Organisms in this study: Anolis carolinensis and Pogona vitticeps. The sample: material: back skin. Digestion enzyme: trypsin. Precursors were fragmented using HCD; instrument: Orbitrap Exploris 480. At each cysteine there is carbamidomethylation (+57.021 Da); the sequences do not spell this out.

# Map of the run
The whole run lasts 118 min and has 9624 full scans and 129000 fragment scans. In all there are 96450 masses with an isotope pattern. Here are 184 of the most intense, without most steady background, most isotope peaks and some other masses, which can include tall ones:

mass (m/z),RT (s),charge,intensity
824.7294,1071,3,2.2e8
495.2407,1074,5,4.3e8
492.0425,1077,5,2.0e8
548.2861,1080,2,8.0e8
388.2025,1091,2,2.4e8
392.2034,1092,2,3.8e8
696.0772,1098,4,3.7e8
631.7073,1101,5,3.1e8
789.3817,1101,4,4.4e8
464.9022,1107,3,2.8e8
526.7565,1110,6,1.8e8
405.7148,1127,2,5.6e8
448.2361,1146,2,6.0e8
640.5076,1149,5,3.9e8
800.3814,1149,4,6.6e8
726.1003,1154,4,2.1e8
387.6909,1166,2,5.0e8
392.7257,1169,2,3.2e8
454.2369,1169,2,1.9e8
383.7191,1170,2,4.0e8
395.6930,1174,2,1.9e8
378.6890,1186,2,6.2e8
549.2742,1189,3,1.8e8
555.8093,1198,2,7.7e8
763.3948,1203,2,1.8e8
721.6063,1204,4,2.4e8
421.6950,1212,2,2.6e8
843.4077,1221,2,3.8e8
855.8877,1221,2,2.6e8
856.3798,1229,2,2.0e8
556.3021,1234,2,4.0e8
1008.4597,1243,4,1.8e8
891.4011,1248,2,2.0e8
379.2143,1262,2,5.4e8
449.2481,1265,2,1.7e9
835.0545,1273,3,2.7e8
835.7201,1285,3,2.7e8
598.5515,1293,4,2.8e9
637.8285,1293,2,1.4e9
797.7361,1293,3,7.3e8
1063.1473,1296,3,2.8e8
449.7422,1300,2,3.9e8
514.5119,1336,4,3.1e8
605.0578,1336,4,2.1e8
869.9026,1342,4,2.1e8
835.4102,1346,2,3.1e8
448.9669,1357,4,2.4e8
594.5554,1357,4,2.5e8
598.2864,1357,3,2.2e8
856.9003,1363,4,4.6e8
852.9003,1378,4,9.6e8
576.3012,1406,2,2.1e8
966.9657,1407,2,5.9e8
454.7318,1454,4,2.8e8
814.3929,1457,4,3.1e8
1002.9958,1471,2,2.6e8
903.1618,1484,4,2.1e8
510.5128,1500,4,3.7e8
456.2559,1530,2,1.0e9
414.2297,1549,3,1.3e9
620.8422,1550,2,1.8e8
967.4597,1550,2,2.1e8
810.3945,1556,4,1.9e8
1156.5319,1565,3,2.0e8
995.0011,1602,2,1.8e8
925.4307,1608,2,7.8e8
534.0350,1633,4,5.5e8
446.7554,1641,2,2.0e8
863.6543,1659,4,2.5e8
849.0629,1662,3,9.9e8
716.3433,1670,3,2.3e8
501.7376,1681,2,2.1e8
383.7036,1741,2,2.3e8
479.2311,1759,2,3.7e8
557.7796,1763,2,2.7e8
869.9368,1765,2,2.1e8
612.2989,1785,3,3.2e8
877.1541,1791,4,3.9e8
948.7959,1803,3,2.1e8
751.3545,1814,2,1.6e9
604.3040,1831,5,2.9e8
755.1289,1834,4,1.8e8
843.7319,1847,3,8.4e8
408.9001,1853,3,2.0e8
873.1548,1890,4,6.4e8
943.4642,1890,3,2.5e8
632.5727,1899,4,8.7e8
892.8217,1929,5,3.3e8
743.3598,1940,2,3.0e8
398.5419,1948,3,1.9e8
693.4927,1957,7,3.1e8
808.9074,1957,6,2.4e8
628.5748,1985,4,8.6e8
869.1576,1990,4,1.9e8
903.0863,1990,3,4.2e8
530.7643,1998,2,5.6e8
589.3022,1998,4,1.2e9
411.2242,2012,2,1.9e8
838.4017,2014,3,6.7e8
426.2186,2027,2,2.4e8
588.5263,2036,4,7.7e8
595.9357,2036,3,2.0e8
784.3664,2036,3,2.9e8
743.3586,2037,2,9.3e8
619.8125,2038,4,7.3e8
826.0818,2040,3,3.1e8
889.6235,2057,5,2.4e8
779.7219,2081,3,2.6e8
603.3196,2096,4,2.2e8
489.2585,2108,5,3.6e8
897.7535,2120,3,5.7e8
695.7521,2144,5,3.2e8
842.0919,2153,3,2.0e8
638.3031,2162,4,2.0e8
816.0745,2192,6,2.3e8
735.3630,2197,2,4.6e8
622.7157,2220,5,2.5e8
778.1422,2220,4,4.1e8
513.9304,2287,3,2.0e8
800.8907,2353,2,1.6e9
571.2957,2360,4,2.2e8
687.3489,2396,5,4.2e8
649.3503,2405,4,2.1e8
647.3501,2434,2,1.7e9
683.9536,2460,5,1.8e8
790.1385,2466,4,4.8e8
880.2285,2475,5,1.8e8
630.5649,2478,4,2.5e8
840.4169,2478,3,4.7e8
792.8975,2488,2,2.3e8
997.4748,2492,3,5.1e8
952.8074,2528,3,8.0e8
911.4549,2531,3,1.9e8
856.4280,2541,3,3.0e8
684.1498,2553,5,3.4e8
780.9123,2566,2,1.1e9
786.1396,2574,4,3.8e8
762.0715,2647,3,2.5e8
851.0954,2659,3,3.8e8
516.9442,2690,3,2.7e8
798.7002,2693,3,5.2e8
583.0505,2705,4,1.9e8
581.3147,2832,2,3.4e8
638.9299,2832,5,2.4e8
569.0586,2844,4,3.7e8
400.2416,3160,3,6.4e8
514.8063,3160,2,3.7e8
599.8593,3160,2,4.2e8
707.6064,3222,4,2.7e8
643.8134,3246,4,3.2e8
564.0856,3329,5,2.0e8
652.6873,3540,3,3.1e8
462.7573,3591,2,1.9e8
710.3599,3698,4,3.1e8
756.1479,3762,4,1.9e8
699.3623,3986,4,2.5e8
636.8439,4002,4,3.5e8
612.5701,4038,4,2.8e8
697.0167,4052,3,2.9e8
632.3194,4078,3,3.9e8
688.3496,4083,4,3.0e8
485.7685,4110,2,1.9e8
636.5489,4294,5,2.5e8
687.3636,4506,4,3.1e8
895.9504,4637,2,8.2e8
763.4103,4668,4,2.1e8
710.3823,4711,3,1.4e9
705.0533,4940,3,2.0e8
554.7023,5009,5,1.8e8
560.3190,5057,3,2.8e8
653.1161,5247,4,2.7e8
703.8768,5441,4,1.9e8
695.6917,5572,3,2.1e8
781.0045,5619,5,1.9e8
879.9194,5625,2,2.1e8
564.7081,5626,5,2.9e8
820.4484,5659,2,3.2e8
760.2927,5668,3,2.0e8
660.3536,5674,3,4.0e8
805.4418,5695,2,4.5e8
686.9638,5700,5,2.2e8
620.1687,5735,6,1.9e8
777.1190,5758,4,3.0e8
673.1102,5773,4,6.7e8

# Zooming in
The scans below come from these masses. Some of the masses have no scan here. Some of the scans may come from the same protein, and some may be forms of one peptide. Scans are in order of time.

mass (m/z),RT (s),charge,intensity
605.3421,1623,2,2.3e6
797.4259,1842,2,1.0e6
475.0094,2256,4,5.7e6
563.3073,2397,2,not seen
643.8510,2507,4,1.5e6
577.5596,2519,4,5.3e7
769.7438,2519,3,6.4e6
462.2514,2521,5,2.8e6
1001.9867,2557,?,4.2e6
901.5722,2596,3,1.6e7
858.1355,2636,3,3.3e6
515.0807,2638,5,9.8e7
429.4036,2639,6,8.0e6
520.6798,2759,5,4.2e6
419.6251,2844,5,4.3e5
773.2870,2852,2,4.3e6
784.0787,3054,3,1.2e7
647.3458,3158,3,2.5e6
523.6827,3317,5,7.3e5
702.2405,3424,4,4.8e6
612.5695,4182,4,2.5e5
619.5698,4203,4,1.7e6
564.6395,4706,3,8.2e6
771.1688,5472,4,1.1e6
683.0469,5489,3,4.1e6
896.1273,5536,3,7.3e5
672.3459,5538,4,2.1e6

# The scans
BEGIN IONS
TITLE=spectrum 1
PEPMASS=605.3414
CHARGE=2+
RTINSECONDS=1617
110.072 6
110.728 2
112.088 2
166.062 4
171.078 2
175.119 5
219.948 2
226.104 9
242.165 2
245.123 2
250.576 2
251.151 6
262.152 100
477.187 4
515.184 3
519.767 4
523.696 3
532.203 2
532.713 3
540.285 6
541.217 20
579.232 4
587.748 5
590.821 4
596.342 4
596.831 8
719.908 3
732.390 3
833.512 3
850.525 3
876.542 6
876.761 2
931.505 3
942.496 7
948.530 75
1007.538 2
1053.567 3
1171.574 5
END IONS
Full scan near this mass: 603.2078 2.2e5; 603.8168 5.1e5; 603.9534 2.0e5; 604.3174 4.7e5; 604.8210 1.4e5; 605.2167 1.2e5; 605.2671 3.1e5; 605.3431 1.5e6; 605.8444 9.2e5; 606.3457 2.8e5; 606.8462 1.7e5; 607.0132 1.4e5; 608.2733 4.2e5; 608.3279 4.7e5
Best hit: IHAREILDSR
How sure: very high, 99%
Other contenders: none found
From: Beta-enolase (ENO3, A0ABM5EJR9)
Peak annotations:
110.072 H immonium
112.088 R-NH3 immonium
175.119 y1
245.123 y2-NH3
251.151 b2
262.152 y2
540.285 y9-NH3 2+
596.342 parent-H2O 2+
596.831 parent-NH3 2+
732.390 y6
931.505 b8-NH3
942.496 y8-NH3
948.530 b8

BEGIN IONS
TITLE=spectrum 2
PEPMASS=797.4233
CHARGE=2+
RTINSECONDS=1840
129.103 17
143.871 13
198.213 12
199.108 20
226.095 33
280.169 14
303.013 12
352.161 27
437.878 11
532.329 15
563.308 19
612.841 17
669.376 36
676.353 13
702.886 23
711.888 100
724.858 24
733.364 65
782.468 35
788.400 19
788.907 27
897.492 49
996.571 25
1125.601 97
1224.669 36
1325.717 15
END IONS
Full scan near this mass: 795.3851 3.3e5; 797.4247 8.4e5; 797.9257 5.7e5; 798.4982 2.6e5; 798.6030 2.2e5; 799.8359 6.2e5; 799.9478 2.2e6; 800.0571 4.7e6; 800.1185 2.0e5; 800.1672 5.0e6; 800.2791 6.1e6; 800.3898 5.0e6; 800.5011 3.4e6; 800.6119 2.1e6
Best hit: GNPTVEVDLHTAKGR
How sure: very high, 99%
Other contenders: none found
From: Beta-enolase (ENO3, A0ABM5EJR9)
Peak annotations:
199.108 internal PT
352.161 b4-H2O
532.329 y5
563.308 y10 2+
612.841 y11 2+
669.376 y6
702.886 y13-H2O 2+
711.888 y13 2+
782.468 y7
788.907 parent-NH3 2+
897.492 y8
996.571 y9
1125.601 y10
1224.669 y11
1325.717 y12

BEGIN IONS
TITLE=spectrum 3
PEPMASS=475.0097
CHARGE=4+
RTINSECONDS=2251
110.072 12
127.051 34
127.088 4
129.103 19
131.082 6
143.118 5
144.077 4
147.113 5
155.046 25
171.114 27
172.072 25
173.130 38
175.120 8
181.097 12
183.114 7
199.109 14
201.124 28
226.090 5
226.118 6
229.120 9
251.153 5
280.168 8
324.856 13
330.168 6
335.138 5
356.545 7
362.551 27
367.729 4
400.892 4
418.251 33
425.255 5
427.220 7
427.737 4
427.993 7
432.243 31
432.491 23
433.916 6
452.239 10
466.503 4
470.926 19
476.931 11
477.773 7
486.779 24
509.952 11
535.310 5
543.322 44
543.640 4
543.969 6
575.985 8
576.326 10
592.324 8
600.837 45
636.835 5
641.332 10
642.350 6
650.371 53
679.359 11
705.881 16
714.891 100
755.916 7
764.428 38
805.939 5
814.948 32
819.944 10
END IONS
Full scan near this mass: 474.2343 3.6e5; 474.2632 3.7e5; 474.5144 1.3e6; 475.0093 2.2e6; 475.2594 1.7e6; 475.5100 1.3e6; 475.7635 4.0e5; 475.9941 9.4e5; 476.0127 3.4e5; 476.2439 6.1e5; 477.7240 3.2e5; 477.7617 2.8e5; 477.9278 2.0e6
Best hit: GNPTVEVDLHTAKGRFR
How sure: very high, 99%
Other contenders: none found
From: Beta-enolase (ENO3, A0ABM5EJR9)
Peak annotations:
110.072 H immonium
144.077 a2
155.046 b2-NH3
171.114 internal PT-CO
172.072 b2
173.130 internal TV-CO
175.120 y1
181.097 internal PT-H2O
183.114 internal TV-H2O
199.109 internal PT
201.124 internal TV
229.120 internal VE
251.153 internal LH
324.856 y8 3+
330.168 internal TVE
362.551 y9 3+
367.729 y6 2+
400.892 y10 3+
418.251 y7 2+
427.220 internal PTVE
432.243 y15 4+
432.491 y15 4+ isotope
433.916 y11 3+
476.931 y12 3+
477.773 y8-H2O 2+
486.779 y8 2+
509.952 y13 3+
535.310 y4
543.322 y9 2+
543.640 y14 3+
543.969 y14 3+ isotope
575.985 y15 3+
576.326 y15 3+ isotope
592.324 y10-NH3 2+
600.837 y10 2+
650.371 y11 2+
705.881 y12-H2O 2+
714.891 y12 2+
755.916 y13-NH3 2+
764.428 y13 2+
805.939 y14-H2O 2+
814.948 y14 2+

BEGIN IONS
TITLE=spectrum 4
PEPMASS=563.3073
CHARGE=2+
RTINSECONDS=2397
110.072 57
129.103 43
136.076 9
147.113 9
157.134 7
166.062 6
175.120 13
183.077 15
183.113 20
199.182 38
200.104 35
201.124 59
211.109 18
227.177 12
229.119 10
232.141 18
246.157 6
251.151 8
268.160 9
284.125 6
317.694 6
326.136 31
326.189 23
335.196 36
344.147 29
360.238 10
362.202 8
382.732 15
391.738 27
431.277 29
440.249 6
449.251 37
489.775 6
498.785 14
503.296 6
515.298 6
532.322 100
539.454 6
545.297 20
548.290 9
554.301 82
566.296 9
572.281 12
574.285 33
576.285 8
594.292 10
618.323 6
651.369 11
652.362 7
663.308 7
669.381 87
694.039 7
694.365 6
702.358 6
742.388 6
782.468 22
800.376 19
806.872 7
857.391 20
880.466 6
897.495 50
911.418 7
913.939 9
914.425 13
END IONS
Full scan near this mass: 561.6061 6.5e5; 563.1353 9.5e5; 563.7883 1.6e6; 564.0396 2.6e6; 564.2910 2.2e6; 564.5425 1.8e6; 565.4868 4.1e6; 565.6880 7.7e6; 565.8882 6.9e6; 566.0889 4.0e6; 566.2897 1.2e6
Compared with scan 2, the neutral mass is about 468.23 Da lighter. Shared peaks include that scan's y5, y6, y7 and y8.
Best hit: EVDLHTAKGR
How sure: very high, 99%
Other contenders: none found
From: Beta-enolase (ENO3, A0ABM5EJR9)
Peak annotations:
110.072 H immonium
175.120 y1
201.124 a2
211.109 b2-H2O
229.119 b2
232.141 y2
251.151 internal LH
326.136 b3-H2O
326.189 y6-H2O 2+
335.196 y6 2+
344.147 b3
360.238 y3
382.732 y7-H2O 2+
391.738 y7 2+
431.277 y4
440.249 y8-H2O 2+
449.251 y8 2+
489.775 y9-H2O 2+
498.785 y9 2+
515.298 y5-NH3
532.322 y5
554.301 parent-H2O 2+
566.296 a5
576.285 b5-H2O
594.292 b5
651.369 y6-H2O
652.362 y6-NH3
669.381 y6
782.468 y7
880.466 y8-NH3
897.495 y8

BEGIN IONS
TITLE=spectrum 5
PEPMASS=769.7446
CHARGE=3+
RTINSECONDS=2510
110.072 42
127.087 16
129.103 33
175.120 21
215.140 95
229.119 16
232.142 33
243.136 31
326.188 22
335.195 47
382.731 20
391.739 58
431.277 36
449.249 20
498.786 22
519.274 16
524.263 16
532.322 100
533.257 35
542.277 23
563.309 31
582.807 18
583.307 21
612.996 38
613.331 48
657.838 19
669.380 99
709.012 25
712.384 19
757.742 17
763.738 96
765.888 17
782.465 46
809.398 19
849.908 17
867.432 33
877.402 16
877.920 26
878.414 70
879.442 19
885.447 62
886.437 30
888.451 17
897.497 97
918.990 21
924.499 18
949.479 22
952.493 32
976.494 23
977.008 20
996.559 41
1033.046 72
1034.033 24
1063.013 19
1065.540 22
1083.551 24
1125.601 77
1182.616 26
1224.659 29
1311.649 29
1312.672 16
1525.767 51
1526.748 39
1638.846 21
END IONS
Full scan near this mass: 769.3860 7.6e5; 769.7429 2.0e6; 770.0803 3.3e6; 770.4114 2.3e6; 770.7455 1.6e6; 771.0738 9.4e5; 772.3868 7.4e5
Compared with scan 2, the neutral mass is about 713.38 Da heavier. The peaks in common include that scan's y5, y6, y7, y8, y9, y10, y10 2+ and y11.
Best hit: EILDSRGNPTVEVDLHTAKGR
How sure: very high, 99%
Other contenders: none found
From: Beta-enolase (ENO3, A0ABM5EJR9)
Peak annotations:
110.072 H immonium
175.120 y1
215.140 a2
229.119 internal LD
232.142 y2
243.136 b2
326.188 y6-H2O 2+
335.195 y6 2+
382.731 y7-H2O 2+
391.739 y7 2+
431.277 y4
449.249 y8 2+
498.786 y9 2+
532.322 y5
542.277 b10 2+
563.309 y10 2+
582.807 b11-H2O 2+
583.307 b11-NH3 2+
669.380 y6
763.738 parent-H2O 3+
782.465 y7
867.432 b8-H2O
879.442 b16-H2O 2+
885.447 b8
888.451 b16 2+
897.497 y8
918.990 y17 2+
976.494 y18 2+
996.559 y9
1033.046 y19 2+
1065.540 b10-H2O
1083.551 b10
1125.601 y10
1182.616 b11
1224.659 y11
1311.649 b12
1525.767 b14
1638.846 b15

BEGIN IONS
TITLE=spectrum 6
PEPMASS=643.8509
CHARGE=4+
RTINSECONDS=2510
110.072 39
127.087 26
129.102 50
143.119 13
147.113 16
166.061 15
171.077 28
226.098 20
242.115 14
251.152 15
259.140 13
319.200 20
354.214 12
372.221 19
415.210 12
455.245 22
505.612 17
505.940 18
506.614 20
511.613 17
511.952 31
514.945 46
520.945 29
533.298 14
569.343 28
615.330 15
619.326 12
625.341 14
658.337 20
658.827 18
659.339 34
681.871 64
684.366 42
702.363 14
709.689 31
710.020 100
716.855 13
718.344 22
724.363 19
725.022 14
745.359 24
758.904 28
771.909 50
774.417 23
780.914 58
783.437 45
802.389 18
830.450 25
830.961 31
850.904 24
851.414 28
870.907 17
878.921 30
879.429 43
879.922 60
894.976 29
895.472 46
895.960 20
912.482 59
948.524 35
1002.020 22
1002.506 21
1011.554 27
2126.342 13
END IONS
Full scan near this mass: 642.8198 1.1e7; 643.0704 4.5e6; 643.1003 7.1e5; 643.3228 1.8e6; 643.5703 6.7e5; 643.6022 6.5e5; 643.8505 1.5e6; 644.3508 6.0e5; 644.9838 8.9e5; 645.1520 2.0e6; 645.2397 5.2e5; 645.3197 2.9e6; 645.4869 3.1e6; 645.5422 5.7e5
Best hit: IHAREILDSRGNPTVEVDLHTAK at M+1
How sure: high, 90%
Other contenders: none found
From: Beta-enolase (ENO3, A0ABM5EJR9)
Peak annotations:
110.072 H immonium
129.102 y1-H2O
147.113 y1
251.152 b2
319.200 y3
520.945 b14 3+
569.343 y5
615.330 y22 4+
681.871 b12 2+
684.366 y6
771.909 b14-H2O 2+
774.417 y21 3+
780.914 b14 2+
783.437 y7
830.450 b15 2+
894.976 b16 2+
895.472 b16 2+ isotope
912.482 y8
948.524 b8
1002.020 b18 2+
1011.554 y9

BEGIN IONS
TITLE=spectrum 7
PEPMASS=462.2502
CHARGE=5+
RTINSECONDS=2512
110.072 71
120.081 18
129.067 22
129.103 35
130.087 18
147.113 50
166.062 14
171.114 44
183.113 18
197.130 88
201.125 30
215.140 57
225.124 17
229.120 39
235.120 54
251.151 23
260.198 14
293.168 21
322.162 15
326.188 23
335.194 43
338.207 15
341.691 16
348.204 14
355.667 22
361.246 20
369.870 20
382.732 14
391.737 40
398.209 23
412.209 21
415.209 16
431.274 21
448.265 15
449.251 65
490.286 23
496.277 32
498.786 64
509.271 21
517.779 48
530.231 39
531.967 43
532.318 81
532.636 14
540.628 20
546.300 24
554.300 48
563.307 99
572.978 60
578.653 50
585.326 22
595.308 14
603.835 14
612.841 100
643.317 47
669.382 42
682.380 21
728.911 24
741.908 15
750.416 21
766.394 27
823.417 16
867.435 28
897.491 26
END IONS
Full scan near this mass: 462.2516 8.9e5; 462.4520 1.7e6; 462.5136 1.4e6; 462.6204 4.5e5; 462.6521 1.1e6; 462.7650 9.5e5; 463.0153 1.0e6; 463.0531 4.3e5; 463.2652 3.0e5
Same neutral mass as scan 5, in a different charge state and at about the same time. Shared peaks include scan 5's y5, y6, y6 2+, y7 2+, y8, y8 2+, y9 2+ and y10 2+.
Best hit: EILDSRGNPTVEVDLHTAKGR
How sure: high, 90%
Other contenders: none found
From: Beta-enolase (ENO3, A0ABM5EJR9)
Peak annotations:
110.072 H immonium
183.113 internal TV-H2O
201.125 internal TV
215.140 a2
225.124 b2-H2O
229.120 internal LD
251.151 internal LH
326.188 y6-H2O 2+
335.194 y6 2+
338.207 b3-H2O
382.732 y7-H2O 2+
391.737 y7 2+
415.209 internal SRGN
431.274 y4
449.251 y8 2+
498.786 y9 2+
532.318 y5
554.300 y10-H2O 2+
563.307 y10 2+
603.835 y11-H2O 2+
612.841 y11 2+
669.382 y6
867.435 b8-H2O
897.491 y8

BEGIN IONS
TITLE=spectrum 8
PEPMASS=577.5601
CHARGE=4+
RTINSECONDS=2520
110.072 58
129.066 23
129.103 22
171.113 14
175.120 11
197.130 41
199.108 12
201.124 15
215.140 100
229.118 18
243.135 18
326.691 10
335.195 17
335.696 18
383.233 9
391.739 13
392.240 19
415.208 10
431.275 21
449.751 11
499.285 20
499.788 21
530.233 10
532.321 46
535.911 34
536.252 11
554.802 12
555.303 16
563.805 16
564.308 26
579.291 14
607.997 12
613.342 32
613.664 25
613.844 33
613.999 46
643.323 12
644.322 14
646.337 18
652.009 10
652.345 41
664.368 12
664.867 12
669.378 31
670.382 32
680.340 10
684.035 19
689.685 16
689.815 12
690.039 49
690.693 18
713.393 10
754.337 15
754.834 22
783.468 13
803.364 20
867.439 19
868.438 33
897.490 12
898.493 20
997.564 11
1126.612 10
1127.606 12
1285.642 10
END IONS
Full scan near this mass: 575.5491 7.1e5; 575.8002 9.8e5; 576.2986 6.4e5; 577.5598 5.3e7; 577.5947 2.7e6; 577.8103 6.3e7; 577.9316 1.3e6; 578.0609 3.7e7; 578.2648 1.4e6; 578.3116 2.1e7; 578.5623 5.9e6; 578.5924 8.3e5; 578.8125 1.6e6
Same neutral mass as scan 5, in a different charge state and at about the same time. The peaks in common include scan 5's b2, y1, y4, y5, y6, y6 2+, y7 2+ and y8.
Best hit: EILDSRGNPTVEVDLHTAKGR
How sure: high, 90%
Other contenders: none found
From: Beta-enolase (ENO3, A0ABM5EJR9)
Peak annotations:
110.072 H immonium
175.120 y1
215.140 a2
243.135 b2
335.195 y6 2+
391.739 y7 2+
415.208 internal SRGN
431.275 y4
532.321 y5
554.802 y10-NH3 2+
555.303 y10-NH3 2+ isotope
652.345 y6-NH3
669.378 y6
867.439 b8-H2O
897.490 y8

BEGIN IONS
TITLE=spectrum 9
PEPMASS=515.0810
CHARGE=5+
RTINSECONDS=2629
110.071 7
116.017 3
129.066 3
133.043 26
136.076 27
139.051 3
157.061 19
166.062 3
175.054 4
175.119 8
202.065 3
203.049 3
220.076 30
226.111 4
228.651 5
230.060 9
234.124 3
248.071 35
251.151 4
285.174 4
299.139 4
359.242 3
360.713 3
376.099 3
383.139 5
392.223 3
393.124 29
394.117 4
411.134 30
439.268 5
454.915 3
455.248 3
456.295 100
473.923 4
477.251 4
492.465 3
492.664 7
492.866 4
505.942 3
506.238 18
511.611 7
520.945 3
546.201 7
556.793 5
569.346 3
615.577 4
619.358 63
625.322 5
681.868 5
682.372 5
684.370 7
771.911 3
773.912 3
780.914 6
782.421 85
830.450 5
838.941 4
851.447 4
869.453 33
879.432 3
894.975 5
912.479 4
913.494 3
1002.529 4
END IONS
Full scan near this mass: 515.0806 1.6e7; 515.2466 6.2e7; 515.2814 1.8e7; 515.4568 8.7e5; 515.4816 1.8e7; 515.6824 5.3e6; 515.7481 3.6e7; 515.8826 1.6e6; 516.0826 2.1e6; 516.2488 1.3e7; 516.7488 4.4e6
Best hit: IHAREILDSRGNPTVEVDLHTAK
How sure: high, 90%
Other contenders: none found
From: Beta-enolase (ENO3, A0ABM5EJR9)
Peak annotations:
110.071 H immonium
251.151 b2
285.174 y5 2+
360.713 b6 2+
392.223 y7 2+
454.915 b12 3+
455.248 b12 3+ isotope
492.465 y22 5+
492.664 y22 5+ isotope
492.866 y22 5+ 2nd isotope
520.945 b14 3+
569.346 y5
681.868 b12 2+
682.372 b12 2+ isotope
684.370 y6
771.911 b14-H2O 2+
780.914 b14 2+
830.450 b15 2+
894.975 b16 2+
912.479 y8

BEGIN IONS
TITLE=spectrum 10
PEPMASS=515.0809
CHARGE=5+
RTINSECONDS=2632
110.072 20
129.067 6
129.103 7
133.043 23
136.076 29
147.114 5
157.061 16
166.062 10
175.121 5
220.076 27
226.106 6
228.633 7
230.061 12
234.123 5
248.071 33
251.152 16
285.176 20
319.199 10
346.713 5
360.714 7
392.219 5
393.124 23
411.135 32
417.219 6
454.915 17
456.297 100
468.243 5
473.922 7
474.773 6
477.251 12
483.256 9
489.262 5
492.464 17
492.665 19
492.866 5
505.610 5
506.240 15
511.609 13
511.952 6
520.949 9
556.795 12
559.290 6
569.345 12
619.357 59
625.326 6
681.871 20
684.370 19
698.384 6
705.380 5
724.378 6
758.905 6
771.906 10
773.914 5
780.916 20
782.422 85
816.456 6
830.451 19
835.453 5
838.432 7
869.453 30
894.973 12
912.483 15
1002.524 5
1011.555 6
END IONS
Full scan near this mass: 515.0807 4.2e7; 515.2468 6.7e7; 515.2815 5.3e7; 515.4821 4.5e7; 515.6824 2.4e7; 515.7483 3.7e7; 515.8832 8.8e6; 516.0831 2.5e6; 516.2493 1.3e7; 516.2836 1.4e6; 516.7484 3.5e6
Same precursor as scan 9 and at about the same time. Recurring here: scan 9's b15 2+, b16 2+, y5, y5 2+, y6, y7 2+, y8 and y22 5+.
Best hit: IHAREILDSRGNPTVEVDLHTAK
How sure: very high, 99%
Other contenders: none found
From: Beta-enolase (ENO3, A0ABM5EJR9)
Peak annotations:
110.072 H immonium
129.103 y1-H2O
147.114 y1
228.633 y4 2+
251.152 b2
285.176 y5 2+
319.199 y3
360.714 b6 2+
392.219 y7 2+
454.915 b12 3+
474.773 b8 2+
492.464 y22 5+
492.665 y22 5+ isotope
492.866 y22 5+ 2nd isotope
520.949 b14 3+
556.795 y10 2+
569.345 y5
681.871 b12 2+
684.370 y6
771.906 b14-H2O 2+
780.916 b14 2+
830.451 b15 2+
894.973 b16 2+
912.483 y8
1011.555 y9

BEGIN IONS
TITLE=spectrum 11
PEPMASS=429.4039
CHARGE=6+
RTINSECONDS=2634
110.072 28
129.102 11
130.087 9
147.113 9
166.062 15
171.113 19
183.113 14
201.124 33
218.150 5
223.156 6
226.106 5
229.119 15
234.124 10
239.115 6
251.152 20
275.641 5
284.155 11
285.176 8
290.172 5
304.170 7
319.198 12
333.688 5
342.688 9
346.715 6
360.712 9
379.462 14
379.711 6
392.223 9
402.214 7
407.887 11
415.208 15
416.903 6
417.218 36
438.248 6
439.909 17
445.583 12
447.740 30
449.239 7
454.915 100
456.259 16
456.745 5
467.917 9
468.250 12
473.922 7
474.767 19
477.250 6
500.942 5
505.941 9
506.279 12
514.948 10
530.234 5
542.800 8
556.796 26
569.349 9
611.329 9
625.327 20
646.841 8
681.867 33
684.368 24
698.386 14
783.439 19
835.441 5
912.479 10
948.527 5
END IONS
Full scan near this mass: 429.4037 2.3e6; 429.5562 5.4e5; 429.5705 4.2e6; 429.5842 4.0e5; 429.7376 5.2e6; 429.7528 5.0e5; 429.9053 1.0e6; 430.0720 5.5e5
Same neutral mass as scan 9, at another charge and at about the same time. Recurring here: that scan's b6 2+, b12 2+, b12 3+, y5, y5 2+, y6, y7 2+ and y8.
Best hit: IHAREILDSRGNPTVEVDLHTAK
How sure: very high, 99%
Other contenders: none found
From: Beta-enolase (ENO3, A0ABM5EJR9)
Peak annotations:
110.072 H immonium
129.102 y1-H2O
130.087 y1-NH3
147.113 y1
201.124 y2-NH3
218.150 y2
223.156 a2
229.119 internal LD
239.115 internal HT
251.152 b2
285.176 y5 2+
304.170 b5 2+
319.198 y3
333.688 y6-H2O 2+
342.688 y6 2+
360.712 b6 2+
392.223 y7 2+
415.208 internal SRGN
416.903 b11 3+
438.248 y4-H2O
447.740 y8-H2O 2+
454.915 b12 3+
456.259 y4
456.745 y8 2+
474.767 b8 2+
506.279 y9 2+
556.796 y10 2+
569.349 y5
681.867 b12 2+
684.368 y6
783.439 y7
912.479 y8
948.527 b8

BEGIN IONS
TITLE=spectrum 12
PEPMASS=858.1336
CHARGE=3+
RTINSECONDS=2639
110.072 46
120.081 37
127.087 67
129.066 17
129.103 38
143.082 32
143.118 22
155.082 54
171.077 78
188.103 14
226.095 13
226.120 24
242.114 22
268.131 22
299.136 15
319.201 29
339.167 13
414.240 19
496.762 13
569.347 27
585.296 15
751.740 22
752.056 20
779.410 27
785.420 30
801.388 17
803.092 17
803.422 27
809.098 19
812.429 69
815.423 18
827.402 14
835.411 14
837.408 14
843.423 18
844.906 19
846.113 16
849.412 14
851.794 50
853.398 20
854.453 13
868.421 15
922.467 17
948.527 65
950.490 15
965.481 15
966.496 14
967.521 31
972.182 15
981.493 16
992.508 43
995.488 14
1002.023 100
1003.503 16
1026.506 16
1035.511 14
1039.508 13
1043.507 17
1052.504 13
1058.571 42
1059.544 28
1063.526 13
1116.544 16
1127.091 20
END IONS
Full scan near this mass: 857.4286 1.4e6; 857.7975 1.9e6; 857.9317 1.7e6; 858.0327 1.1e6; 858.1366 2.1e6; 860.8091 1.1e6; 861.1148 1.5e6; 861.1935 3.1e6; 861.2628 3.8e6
Best hit: IHAREILDSRGNPTVEVDLHTAK at M+1
How sure: very low, 35%
Other contenders: none of these, moderate, 65%
From: Beta-enolase (ENO3, A0ABM5EJR9), if the peptide is right
Peak annotations:
110.072 H immonium
129.103 y1-H2O
319.201 y3
569.347 y5
803.422 y15-H2O 2+
812.429 y15 2+
851.794 parent-H2O 3+
948.527 b8
1002.023 b18 2+
1058.571 b19 2+
1127.091 b20 2+

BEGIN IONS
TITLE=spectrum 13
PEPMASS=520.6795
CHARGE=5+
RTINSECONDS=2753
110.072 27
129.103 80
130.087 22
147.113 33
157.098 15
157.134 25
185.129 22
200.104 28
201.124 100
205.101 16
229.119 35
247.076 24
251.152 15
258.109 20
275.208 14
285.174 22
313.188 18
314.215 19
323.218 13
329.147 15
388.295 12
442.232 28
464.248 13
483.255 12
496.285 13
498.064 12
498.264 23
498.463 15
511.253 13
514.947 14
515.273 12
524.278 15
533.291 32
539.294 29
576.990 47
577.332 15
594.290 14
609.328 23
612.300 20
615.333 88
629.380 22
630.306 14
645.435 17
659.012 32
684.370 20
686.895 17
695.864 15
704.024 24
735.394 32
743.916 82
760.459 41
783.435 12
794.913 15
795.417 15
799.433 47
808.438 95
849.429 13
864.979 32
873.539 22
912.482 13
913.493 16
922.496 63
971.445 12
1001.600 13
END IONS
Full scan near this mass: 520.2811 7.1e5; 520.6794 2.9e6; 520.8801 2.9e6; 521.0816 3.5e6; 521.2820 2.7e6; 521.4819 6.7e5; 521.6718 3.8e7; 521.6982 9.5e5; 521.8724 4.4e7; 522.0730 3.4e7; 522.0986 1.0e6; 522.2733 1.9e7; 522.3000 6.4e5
Best hit: IHAREILDS[+27.9949]RGNPTVEVDLHTAK
How sure: very low, 35%
Other contenders: none of these, moderate, 65%
From: Beta-enolase (ENO3, A0ABM5EJR9), if the peptide is right
Peak annotations:
110.072 H immonium
129.103 y1-H2O
130.087 y1-NH3
147.113 y1
201.124 y2-NH3
251.152 b2
285.174 y5 2+
464.248 b12 3+
498.064 y22 5+
498.264 y22 5+ isotope
498.463 y22 5+ 2nd isotope
684.370 y6
695.864 b12 2+
735.394 b13-H2O 2+
783.435 y7
794.913 b14 2+
795.417 b14 2+ isotope
912.482 y8

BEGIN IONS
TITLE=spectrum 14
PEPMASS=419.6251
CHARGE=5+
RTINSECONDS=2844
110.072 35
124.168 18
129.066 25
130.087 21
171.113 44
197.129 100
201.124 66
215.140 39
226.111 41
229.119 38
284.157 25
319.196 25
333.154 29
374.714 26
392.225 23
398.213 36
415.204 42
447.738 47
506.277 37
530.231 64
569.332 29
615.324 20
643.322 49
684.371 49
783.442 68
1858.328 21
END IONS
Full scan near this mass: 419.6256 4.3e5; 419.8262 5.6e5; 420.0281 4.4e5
Relative to scan 5, the neutral mass is about 213.12 Da lighter. Moved by the same mass, divided by the ion's charge: that scan's y5 to 319.196 (y3 here), y7 to 569.332 (y5 here), y8 to 684.371 (y6 here), y9 to 783.442 (y7 here), y9 2+ to 392.225 (y7 2+ here).
Best hit: EILDSRGNPTVEVDLHTAK
How sure: high, 90%
Other contenders: none found
From: Beta-enolase (ENO3, A0ABM5EJR9)
Peak annotations:
110.072 H immonium
130.087 y1-NH3
201.124 y2-NH3
215.140 a2
229.119 internal LD
319.196 y3
392.225 y7 2+
415.204 internal SRGN
447.738 y8-H2O 2+
506.277 y9 2+
569.332 y5
684.371 y6
783.442 y7

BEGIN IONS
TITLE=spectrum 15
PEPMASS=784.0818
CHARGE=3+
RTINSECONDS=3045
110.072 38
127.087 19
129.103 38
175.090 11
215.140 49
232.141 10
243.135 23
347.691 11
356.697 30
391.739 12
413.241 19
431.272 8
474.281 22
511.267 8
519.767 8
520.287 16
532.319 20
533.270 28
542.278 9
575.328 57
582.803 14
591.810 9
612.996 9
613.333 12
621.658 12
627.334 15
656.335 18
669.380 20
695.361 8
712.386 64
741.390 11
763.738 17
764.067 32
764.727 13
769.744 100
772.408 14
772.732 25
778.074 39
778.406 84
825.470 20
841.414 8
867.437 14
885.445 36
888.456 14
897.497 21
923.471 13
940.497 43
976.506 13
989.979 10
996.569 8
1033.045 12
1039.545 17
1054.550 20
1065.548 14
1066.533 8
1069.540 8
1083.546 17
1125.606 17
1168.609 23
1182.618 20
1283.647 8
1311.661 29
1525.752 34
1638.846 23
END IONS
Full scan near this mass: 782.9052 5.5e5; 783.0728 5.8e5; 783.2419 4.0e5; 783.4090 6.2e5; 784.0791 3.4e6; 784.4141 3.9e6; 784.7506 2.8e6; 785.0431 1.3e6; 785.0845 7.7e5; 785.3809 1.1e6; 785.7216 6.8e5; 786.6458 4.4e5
Relative to scan 7, this peptide measures about 43.01 Da heavier. Moved by the same mass, divided by the ion's charge: that scan's y4 to 474.281, y5 to 575.328, y6 to 712.386, y6 2+ to 356.697, y7 2+ to 413.241.
Best hit: EILDSRGNPTVEVDLHTAK[+43.0058]GR
How sure: high, 90%
Other contenders: none found
From: Beta-enolase (ENO3, A0ABM5EJR9)
Peak annotations:
110.072 H immonium
215.140 a2
232.141 y2
243.135 b2
347.691 y6-H2O 2+
356.697 y6 2+
413.241 y7 2+
474.281 y4
520.287 y9 2+
533.270 b10-H2O 2+
542.278 b10 2+
575.328 y5
582.803 b11-H2O 2+
591.810 b11 2+
656.335 b12 2+
695.361 y6-NH3
712.386 y6
778.074 parent-H2O 3+
778.406 parent-NH3 3+
825.470 y7
867.437 b8-H2O
885.445 b8
888.456 b16 2+
923.471 y8-NH3
940.497 y8
1054.550 y19 2+
1083.546 b10
1168.609 y10
1182.618 b11
1311.661 b12
1525.752 b14
1638.846 b15

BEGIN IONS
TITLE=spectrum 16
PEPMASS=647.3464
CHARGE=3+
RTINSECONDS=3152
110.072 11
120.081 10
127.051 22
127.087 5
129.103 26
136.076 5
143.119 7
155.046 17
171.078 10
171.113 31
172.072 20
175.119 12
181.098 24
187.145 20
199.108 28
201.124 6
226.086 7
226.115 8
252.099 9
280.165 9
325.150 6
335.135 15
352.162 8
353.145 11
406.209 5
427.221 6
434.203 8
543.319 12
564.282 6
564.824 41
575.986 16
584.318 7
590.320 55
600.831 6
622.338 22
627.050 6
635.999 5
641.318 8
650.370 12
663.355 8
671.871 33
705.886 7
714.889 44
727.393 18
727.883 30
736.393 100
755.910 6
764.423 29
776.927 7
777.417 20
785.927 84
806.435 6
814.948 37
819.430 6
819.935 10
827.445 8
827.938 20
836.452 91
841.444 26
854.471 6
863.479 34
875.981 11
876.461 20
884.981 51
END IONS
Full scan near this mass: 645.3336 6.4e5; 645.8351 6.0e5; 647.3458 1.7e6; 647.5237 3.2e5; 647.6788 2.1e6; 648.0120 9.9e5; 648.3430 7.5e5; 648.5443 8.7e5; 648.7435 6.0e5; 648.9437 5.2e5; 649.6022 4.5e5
Against scan 3, the neutral mass is about 43.01 Da heavier. Shared peaks include scan 3's b2 and y1. Moved by the same mass, divided by the ion's charge: scan 3's y9 2+ to 564.824, y10 2+ to 622.338, y11 2+ to 671.871, y12 2+ to 736.393, y13 2+ to 785.927.
Best hit: GNPTVEVDLHTAK[+43.0058]GRFR
How sure: high, 85%
Other contenders: none of these, very low, 15%
From: Beta-enolase (ENO3, A0ABM5EJR9)
Peak annotations:
110.072 H immonium
120.081 F immonium
155.046 b2-NH3
171.113 internal PT-CO
172.072 b2
175.119 y1
181.098 internal PT-H2O
199.108 internal PT
201.124 internal TV
252.099 b3-NH3
352.162 b4-H2O
353.145 b4-NH3
427.221 internal PTVE
564.824 y9 2+
590.320 y15 3+
622.338 y10 2+
641.318 internal PTVEVD
663.355 y11-NH3 2+
671.871 y11 2+
727.393 y12-H2O 2+
727.883 y12-NH3 2+
736.393 y12 2+
776.927 y13-H2O 2+
777.417 y13-NH3 2+
785.927 y13 2+
827.445 y14-H2O 2+
827.938 y14-NH3 2+
836.452 y14 2+
875.981 y15-H2O 2+
876.461 y15-NH3 2+
884.981 y15 2+

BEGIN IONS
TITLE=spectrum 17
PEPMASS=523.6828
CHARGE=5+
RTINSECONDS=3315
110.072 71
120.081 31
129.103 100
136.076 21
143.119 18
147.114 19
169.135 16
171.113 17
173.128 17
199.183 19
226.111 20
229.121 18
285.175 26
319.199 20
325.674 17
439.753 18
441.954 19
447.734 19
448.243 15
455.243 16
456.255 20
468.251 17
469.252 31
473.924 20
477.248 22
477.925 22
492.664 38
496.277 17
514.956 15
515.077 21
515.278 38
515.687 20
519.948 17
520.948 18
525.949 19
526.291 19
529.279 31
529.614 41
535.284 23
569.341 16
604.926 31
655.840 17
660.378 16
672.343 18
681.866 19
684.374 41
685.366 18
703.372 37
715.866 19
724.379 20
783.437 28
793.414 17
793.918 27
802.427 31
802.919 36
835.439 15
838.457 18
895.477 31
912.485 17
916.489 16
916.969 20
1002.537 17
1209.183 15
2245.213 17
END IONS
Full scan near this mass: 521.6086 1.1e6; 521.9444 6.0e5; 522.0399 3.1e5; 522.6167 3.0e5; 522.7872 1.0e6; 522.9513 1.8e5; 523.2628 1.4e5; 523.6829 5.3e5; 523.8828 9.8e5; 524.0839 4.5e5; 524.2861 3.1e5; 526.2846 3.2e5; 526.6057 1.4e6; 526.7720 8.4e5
Compared with scan 11, the neutral mass is about 43.00 Da heavier. Recurring here: that scan's y1, y3, y4, y5, y5 2+, y6, y7 and y8. Moved by the same mass, divided by the ion's charge: scan 11's b5 2+ to 325.674, b8 2+ to 496.277, b12 2+ to 703.372, b12 3+ to 469.252.
Best hit: [+43.0058]-IHAREILDSRGNPTVEVDLHTAK
How sure: moderate, 80%
Other contenders: none of these, very low, 20%
From: Beta-enolase (ENO3, A0ABM5EJR9), if the peptide is right
Peak annotations:
110.072 H immonium
129.103 a1
147.114 y1
229.121 internal LD
285.175 y5 2+
319.199 y3
325.674 b5 2+
447.734 y8-H2O 2+
456.255 y4
469.252 b12 3+
496.277 b8 2+
526.291 internal PTVEV
535.284 b14 3+
569.341 y5
681.866 y13-H2O 2+
684.374 y6
703.372 b12 2+
783.437 y7
793.414 b14-H2O 2+
793.918 b14-NH3 2+
802.427 b14 2+
912.485 y8
916.489 b16 2+

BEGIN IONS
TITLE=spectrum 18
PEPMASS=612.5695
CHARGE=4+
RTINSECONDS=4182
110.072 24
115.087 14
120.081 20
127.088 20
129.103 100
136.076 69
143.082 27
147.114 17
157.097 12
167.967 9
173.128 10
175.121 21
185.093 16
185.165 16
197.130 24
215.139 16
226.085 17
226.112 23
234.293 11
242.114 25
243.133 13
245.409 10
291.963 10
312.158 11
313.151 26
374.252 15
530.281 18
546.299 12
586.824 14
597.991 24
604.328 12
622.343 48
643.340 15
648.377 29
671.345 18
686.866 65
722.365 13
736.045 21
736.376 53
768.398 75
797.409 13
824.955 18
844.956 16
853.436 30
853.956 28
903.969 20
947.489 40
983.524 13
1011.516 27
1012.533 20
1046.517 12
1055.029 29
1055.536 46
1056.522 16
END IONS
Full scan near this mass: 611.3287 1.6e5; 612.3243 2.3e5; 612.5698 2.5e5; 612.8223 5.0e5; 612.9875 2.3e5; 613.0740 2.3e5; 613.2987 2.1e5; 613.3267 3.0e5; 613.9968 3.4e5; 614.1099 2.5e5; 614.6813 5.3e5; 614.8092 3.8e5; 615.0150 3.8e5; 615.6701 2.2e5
Best hit: AAVPSGASTGIYEALELRDGDKAR
How sure: very high, 99%
Other contenders: none found
From: Beta-enolase (ENO3, A0ABM5EJR9)
Peak annotations:
115.087 a2
136.076 Y immonium
143.082 b2
157.097 internal PS-CO
175.121 y1
185.093 internal PS
197.130 internal VP
215.139 internal LE-CO
242.114 internal PSG
243.133 internal LE
313.151 internal PSGA
374.252 y3
530.281 y9 2+
546.299 y5
586.824 y10 2+
622.343 y11 2+
686.866 y12 2+
736.045 y21 3+
736.376 y21 3+ isotope
768.398 y13 2+
853.436 y15 2+
903.969 y16 2+
947.489 y17 2+
1011.516 y19 2+
1046.517 y20-NH3 2+
1055.029 y20 2+
1055.536 y20 2+ isotope

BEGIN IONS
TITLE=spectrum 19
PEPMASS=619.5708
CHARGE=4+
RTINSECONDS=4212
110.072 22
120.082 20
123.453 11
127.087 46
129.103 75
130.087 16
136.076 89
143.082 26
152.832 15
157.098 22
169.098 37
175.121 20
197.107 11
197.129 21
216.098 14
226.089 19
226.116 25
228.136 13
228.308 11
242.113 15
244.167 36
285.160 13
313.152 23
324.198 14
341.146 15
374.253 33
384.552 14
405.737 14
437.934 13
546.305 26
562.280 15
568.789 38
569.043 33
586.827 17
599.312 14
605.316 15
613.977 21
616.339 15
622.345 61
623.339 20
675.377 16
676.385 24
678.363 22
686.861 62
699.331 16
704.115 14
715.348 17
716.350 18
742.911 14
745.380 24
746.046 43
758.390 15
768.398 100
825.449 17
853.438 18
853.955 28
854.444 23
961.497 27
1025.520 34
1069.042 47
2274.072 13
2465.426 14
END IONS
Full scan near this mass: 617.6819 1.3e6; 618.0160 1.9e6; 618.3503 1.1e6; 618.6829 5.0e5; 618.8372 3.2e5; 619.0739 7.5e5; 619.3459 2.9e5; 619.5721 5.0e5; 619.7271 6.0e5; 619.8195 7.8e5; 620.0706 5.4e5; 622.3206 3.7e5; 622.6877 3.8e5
Compared with scan 18, this peptide measures about 28.01 Da heavier. Recurring here: that scan's y1, y3, y5, y10 2+, y11 2+, y12 2+, y13 2+ and y15 2+. Moved by the same mass, divided by the ion's charge: that scan's y17 2+ to 961.497, y19 2+ to 1025.520, y20 2+ to 1069.042, y21 3+ to 745.380.
Best hit: AAVPSGAS[+27.9949]TGIYEALELRDGDKAR
How sure: moderate, 65%
Other contenders: AAVPSGAST[+27.9949]GIYEALELRDGDKAR, very low, 25%
The site of the modification is ambiguous.
From: Beta-enolase (ENO3, A0ABM5EJR9)
Peak annotations (top candidate):
136.076 Y immonium
143.082 b2
175.121 y1
216.098 internal SGA
242.113 internal PSG
313.152 internal PSGA
374.253 y3
546.305 y5
586.827 y10 2+
622.345 y11 2+
678.363 y12-NH3 2+
686.861 y12 2+
745.380 y21 3+
768.398 y13 2+
853.438 y15 2+
961.497 y17 2+
1025.520 y19 2+
1069.042 y20 2+

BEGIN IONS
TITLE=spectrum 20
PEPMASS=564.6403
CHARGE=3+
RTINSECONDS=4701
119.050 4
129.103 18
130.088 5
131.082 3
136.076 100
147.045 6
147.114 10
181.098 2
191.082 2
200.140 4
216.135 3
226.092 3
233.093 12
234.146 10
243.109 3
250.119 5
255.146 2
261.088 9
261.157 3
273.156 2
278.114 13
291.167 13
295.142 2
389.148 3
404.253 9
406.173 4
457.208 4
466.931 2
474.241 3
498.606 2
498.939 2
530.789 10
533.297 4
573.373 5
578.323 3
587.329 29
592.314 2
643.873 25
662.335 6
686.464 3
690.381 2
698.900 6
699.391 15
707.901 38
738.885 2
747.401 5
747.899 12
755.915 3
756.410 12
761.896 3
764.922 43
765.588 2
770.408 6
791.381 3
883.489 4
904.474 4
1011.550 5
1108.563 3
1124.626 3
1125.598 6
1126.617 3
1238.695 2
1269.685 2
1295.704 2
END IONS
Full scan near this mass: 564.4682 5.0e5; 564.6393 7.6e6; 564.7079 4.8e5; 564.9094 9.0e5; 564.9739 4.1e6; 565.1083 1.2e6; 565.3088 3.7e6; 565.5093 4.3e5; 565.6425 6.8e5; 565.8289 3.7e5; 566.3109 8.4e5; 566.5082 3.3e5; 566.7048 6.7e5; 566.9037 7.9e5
Best hit: YNQLLRIEEELGSK
How sure: very high, 99%
Other contenders: none found
From: a variant or close relative of Beta-enolase (ENO3, A0ABM5EJR9)
Peak annotations:
129.103 y1-H2O
130.088 y1-NH3
136.076 Y immonium
147.114 y1
216.135 y2-H2O
234.146 y2
243.109 internal NQ
250.119 a2
261.088 b2-NH3
273.156 y3-H2O
278.114 b2
291.167 y3
389.148 b3-NH3
404.253 y4
406.173 b3
530.789 y9 2+
533.297 y5
578.323 y10-H2O 2+
587.329 y10 2+
643.873 y11 2+
662.335 y6
698.900 y12-H2O 2+
699.391 y12-NH3 2+
707.901 y12 2+
755.915 y13-H2O 2+
756.410 y13-NH3 2+
764.922 y13 2+
791.381 y7
904.474 y8

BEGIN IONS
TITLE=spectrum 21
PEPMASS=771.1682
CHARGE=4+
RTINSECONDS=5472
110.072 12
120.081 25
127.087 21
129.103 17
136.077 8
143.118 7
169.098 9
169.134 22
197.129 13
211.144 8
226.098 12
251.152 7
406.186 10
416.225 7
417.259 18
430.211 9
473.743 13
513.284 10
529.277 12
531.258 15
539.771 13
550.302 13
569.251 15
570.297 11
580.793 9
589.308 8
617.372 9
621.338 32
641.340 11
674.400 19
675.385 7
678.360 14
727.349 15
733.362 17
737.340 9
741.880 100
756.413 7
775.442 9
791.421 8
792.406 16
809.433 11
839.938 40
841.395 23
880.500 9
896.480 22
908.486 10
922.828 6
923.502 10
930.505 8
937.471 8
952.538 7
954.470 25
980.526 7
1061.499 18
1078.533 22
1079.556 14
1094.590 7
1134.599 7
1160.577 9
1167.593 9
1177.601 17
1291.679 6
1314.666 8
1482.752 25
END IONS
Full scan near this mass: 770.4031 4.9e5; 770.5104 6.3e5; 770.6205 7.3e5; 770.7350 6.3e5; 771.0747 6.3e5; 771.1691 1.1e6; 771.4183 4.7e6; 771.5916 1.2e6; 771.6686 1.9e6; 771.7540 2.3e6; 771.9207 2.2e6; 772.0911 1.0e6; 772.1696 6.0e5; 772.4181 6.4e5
Best hit: HIADLAGNK[+43.0058]DVILPVPAFNVINGGSHAGNK
How sure: high, 90%
Other contenders: none found
From: a variant or close relative of Beta-enolase (ENO3, A0ABM5EJR9)
Peak annotations:
110.072 H immonium
120.081 F immonium
129.103 y1-H2O
169.098 internal PA
169.134 internal PV-CO
197.129 internal PV
211.144 internal LP
251.152 b2
430.211 internal PAFN
473.743 b9-NH3 2+
529.277 internal PAFNV
531.258 b10-NH3 2+
539.771 b10 2+
550.302 b5
580.793 b11-NH3 2+
589.308 b11 2+
621.338 b6
678.360 b7
727.349 y8
733.362 y15-NH3 2+
741.880 y15 2+
791.421 y16 2+
792.406 b8
839.938 y17 2+
841.395 y9
896.480 y18 2+
1061.499 b10-NH3
1078.533 b10
1160.577 b11-NH3
1167.593 y12
1177.601 b11
1314.666 y13
1482.752 y15

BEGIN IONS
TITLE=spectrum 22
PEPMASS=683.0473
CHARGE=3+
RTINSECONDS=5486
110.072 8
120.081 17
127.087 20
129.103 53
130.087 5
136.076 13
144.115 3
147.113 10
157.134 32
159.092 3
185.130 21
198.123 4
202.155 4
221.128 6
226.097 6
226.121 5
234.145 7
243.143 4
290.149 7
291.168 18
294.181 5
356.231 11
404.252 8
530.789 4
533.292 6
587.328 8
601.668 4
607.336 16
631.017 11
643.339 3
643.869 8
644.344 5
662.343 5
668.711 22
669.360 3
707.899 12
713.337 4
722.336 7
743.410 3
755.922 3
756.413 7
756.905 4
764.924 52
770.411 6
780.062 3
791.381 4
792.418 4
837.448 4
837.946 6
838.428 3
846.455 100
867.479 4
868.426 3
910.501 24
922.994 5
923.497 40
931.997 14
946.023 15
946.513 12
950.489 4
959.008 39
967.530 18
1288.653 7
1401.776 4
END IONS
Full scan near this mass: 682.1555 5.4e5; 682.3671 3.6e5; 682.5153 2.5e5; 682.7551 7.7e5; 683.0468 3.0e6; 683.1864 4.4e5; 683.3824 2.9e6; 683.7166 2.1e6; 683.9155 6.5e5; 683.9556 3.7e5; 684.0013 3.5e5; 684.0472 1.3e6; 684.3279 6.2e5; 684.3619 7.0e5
Against scan 20, this peptide measures about 355.22 Da heavier. Recurring here: that scan's y5, y6, y7, y9 2+, y10 2+, y11 2+, y12 2+ and y13 2+.
Best hit: LAK[+43.0058]YNQLLRIEEELGSK
How sure: high, 90%
Other contenders: none found
From: a variant or close relative of Beta-enolase (ENO3, A0ABM5EJR9)
Peak annotations:
129.103 y1-H2O
130.087 y1-NH3
136.076 Y immonium
147.113 y1
157.134 a2
185.130 b2
234.145 y2
291.168 y3
356.231 b3
404.252 y4
530.789 y9 2+
533.292 y5
587.328 y10 2+
643.869 y11 2+
662.343 y6
707.899 y12 2+
755.922 y13-H2O 2+
756.413 y13-NH3 2+
764.924 y13 2+
791.381 y7
837.448 y14-H2O 2+
837.946 y14-NH3 2+
846.455 y14 2+
922.994 y15-H2O 2+
923.497 y15-NH3 2+
931.997 y15 2+
959.008 y16-NH3 2+
967.530 y16 2+

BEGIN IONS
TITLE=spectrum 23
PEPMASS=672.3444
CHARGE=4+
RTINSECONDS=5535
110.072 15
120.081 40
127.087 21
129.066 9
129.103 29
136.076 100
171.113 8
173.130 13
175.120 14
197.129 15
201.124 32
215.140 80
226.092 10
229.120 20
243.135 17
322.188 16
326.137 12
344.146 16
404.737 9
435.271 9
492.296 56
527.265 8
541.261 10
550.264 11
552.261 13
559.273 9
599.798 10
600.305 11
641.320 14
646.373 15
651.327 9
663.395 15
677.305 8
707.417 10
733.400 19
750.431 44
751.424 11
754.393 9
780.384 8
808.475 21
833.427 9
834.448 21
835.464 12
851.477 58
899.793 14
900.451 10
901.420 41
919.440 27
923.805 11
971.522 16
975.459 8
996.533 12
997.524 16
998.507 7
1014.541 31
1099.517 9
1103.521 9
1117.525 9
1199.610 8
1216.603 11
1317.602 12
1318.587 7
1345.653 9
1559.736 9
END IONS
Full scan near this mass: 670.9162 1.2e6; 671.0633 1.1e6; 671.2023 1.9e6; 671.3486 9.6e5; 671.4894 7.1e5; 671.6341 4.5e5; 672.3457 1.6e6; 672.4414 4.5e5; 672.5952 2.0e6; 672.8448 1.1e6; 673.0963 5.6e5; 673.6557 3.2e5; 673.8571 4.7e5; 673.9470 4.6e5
Best hit: EIFDSRGNPTVEVDLYTSK[+43.0058]GLFR
How sure: high, 90%
Other contenders: none found
From: a variant or close relative of Beta-enolase (ENO3, A0ABM5EJR9)
Peak annotations:
120.081 F immonium
136.076 Y immonium
171.113 internal GL
173.130 internal TV-CO
175.120 y1
201.124 internal TV
215.140 a2
229.120 internal VE
243.135 b2
322.188 y2
326.137 internal EVD-H2O
344.146 internal EVD
435.271 y3
492.296 y4
550.264 b10-H2O 2+
559.273 b10 2+
599.798 b11-H2O 2+
641.320 internal PTVEVD
646.373 y5-NH3
663.395 y5
733.400 y6-NH3
750.431 y6
780.384 b14 2+
834.448 y7-NH3
851.477 y7
901.420 b8-H2O
919.440 b8
996.533 y8-H2O
997.524 y8-NH3
1014.541 y8
1099.517 b10-H2O
1117.525 b10
1216.603 b11
1345.653 b12
1559.736 b14

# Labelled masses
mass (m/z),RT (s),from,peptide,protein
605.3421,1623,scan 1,IHAREILDSR,ENO3
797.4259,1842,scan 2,GNPTVEVDLHTAKGR,ENO3
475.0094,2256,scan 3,GNPTVEVDLHTAKGRFR,ENO3
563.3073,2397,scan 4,EVDLHTAKGR,ENO3
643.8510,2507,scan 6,IHAREILDSRGNPTVEVDLHTAK at M+1,ENO3
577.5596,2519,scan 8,EILDSRGNPTVEVDLHTAKGR,ENO3
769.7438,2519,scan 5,EILDSRGNPTVEVDLHTAKGR,ENO3
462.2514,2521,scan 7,EILDSRGNPTVEVDLHTAKGR,ENO3
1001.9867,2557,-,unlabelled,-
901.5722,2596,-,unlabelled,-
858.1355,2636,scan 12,IHAREILDSRGNPTVEVDLHTAK at M+1 (only a guess),"ENO3, if the peptide is right"
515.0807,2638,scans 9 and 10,IHAREILDSRGNPTVEVDLHTAK,ENO3
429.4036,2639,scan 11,IHAREILDSRGNPTVEVDLHTAK,ENO3
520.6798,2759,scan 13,IHAREILDS[+27.9949]RGNPTVEVDLHTAK (only a guess),"ENO3, if the peptide is right"
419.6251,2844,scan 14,EILDSRGNPTVEVDLHTAK,ENO3
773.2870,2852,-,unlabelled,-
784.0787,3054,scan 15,EILDSRGNPTVEVDLHTAK[+43.0058]GR,ENO3
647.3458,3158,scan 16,GNPTVEVDLHTAK[+43.0058]GRFR,ENO3
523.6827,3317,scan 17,[+43.0058]-IHAREILDSRGNPTVEVDLHTAK (uncertain),"ENO3, if the peptide is right"
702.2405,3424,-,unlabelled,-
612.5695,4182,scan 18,AAVPSGASTGIYEALELRDGDKAR,ENO3
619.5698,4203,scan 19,AAVPSGAS[+27.9949]TGIYEALELRDGDKAR (site uncertain),ENO3
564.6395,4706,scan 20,YNQLLRIEEELGSK,a variant or close relative of ENO3
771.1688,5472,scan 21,HIADLAGNK[+43.0058]DVILPVPAFNVINGGSHAGNK,a variant or close relative of ENO3
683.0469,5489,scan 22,LAK[+43.0058]YNQLLRIEEELGSK,a variant or close relative of ENO3
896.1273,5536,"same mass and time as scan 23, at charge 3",EIFDSRGNPTVEVDLYTSK[+43.0058]GLFR,a variant or close relative of ENO3
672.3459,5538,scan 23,EIFDSRGNPTVEVDLYTSK[+43.0058]GLFR,a variant or close relative of ENO3

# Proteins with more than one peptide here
- Scans 1, 2, 3, 4, 5, 6, 7, 8, 9, 10, 11, 14, 15, 16, 18, 19, 20, 21, 22 and 23: 12 peptides of Beta-enolase (ENO3, A0ABM5EJR9) or of its close relatives. Scans 12, 13 and 17 may belong here too.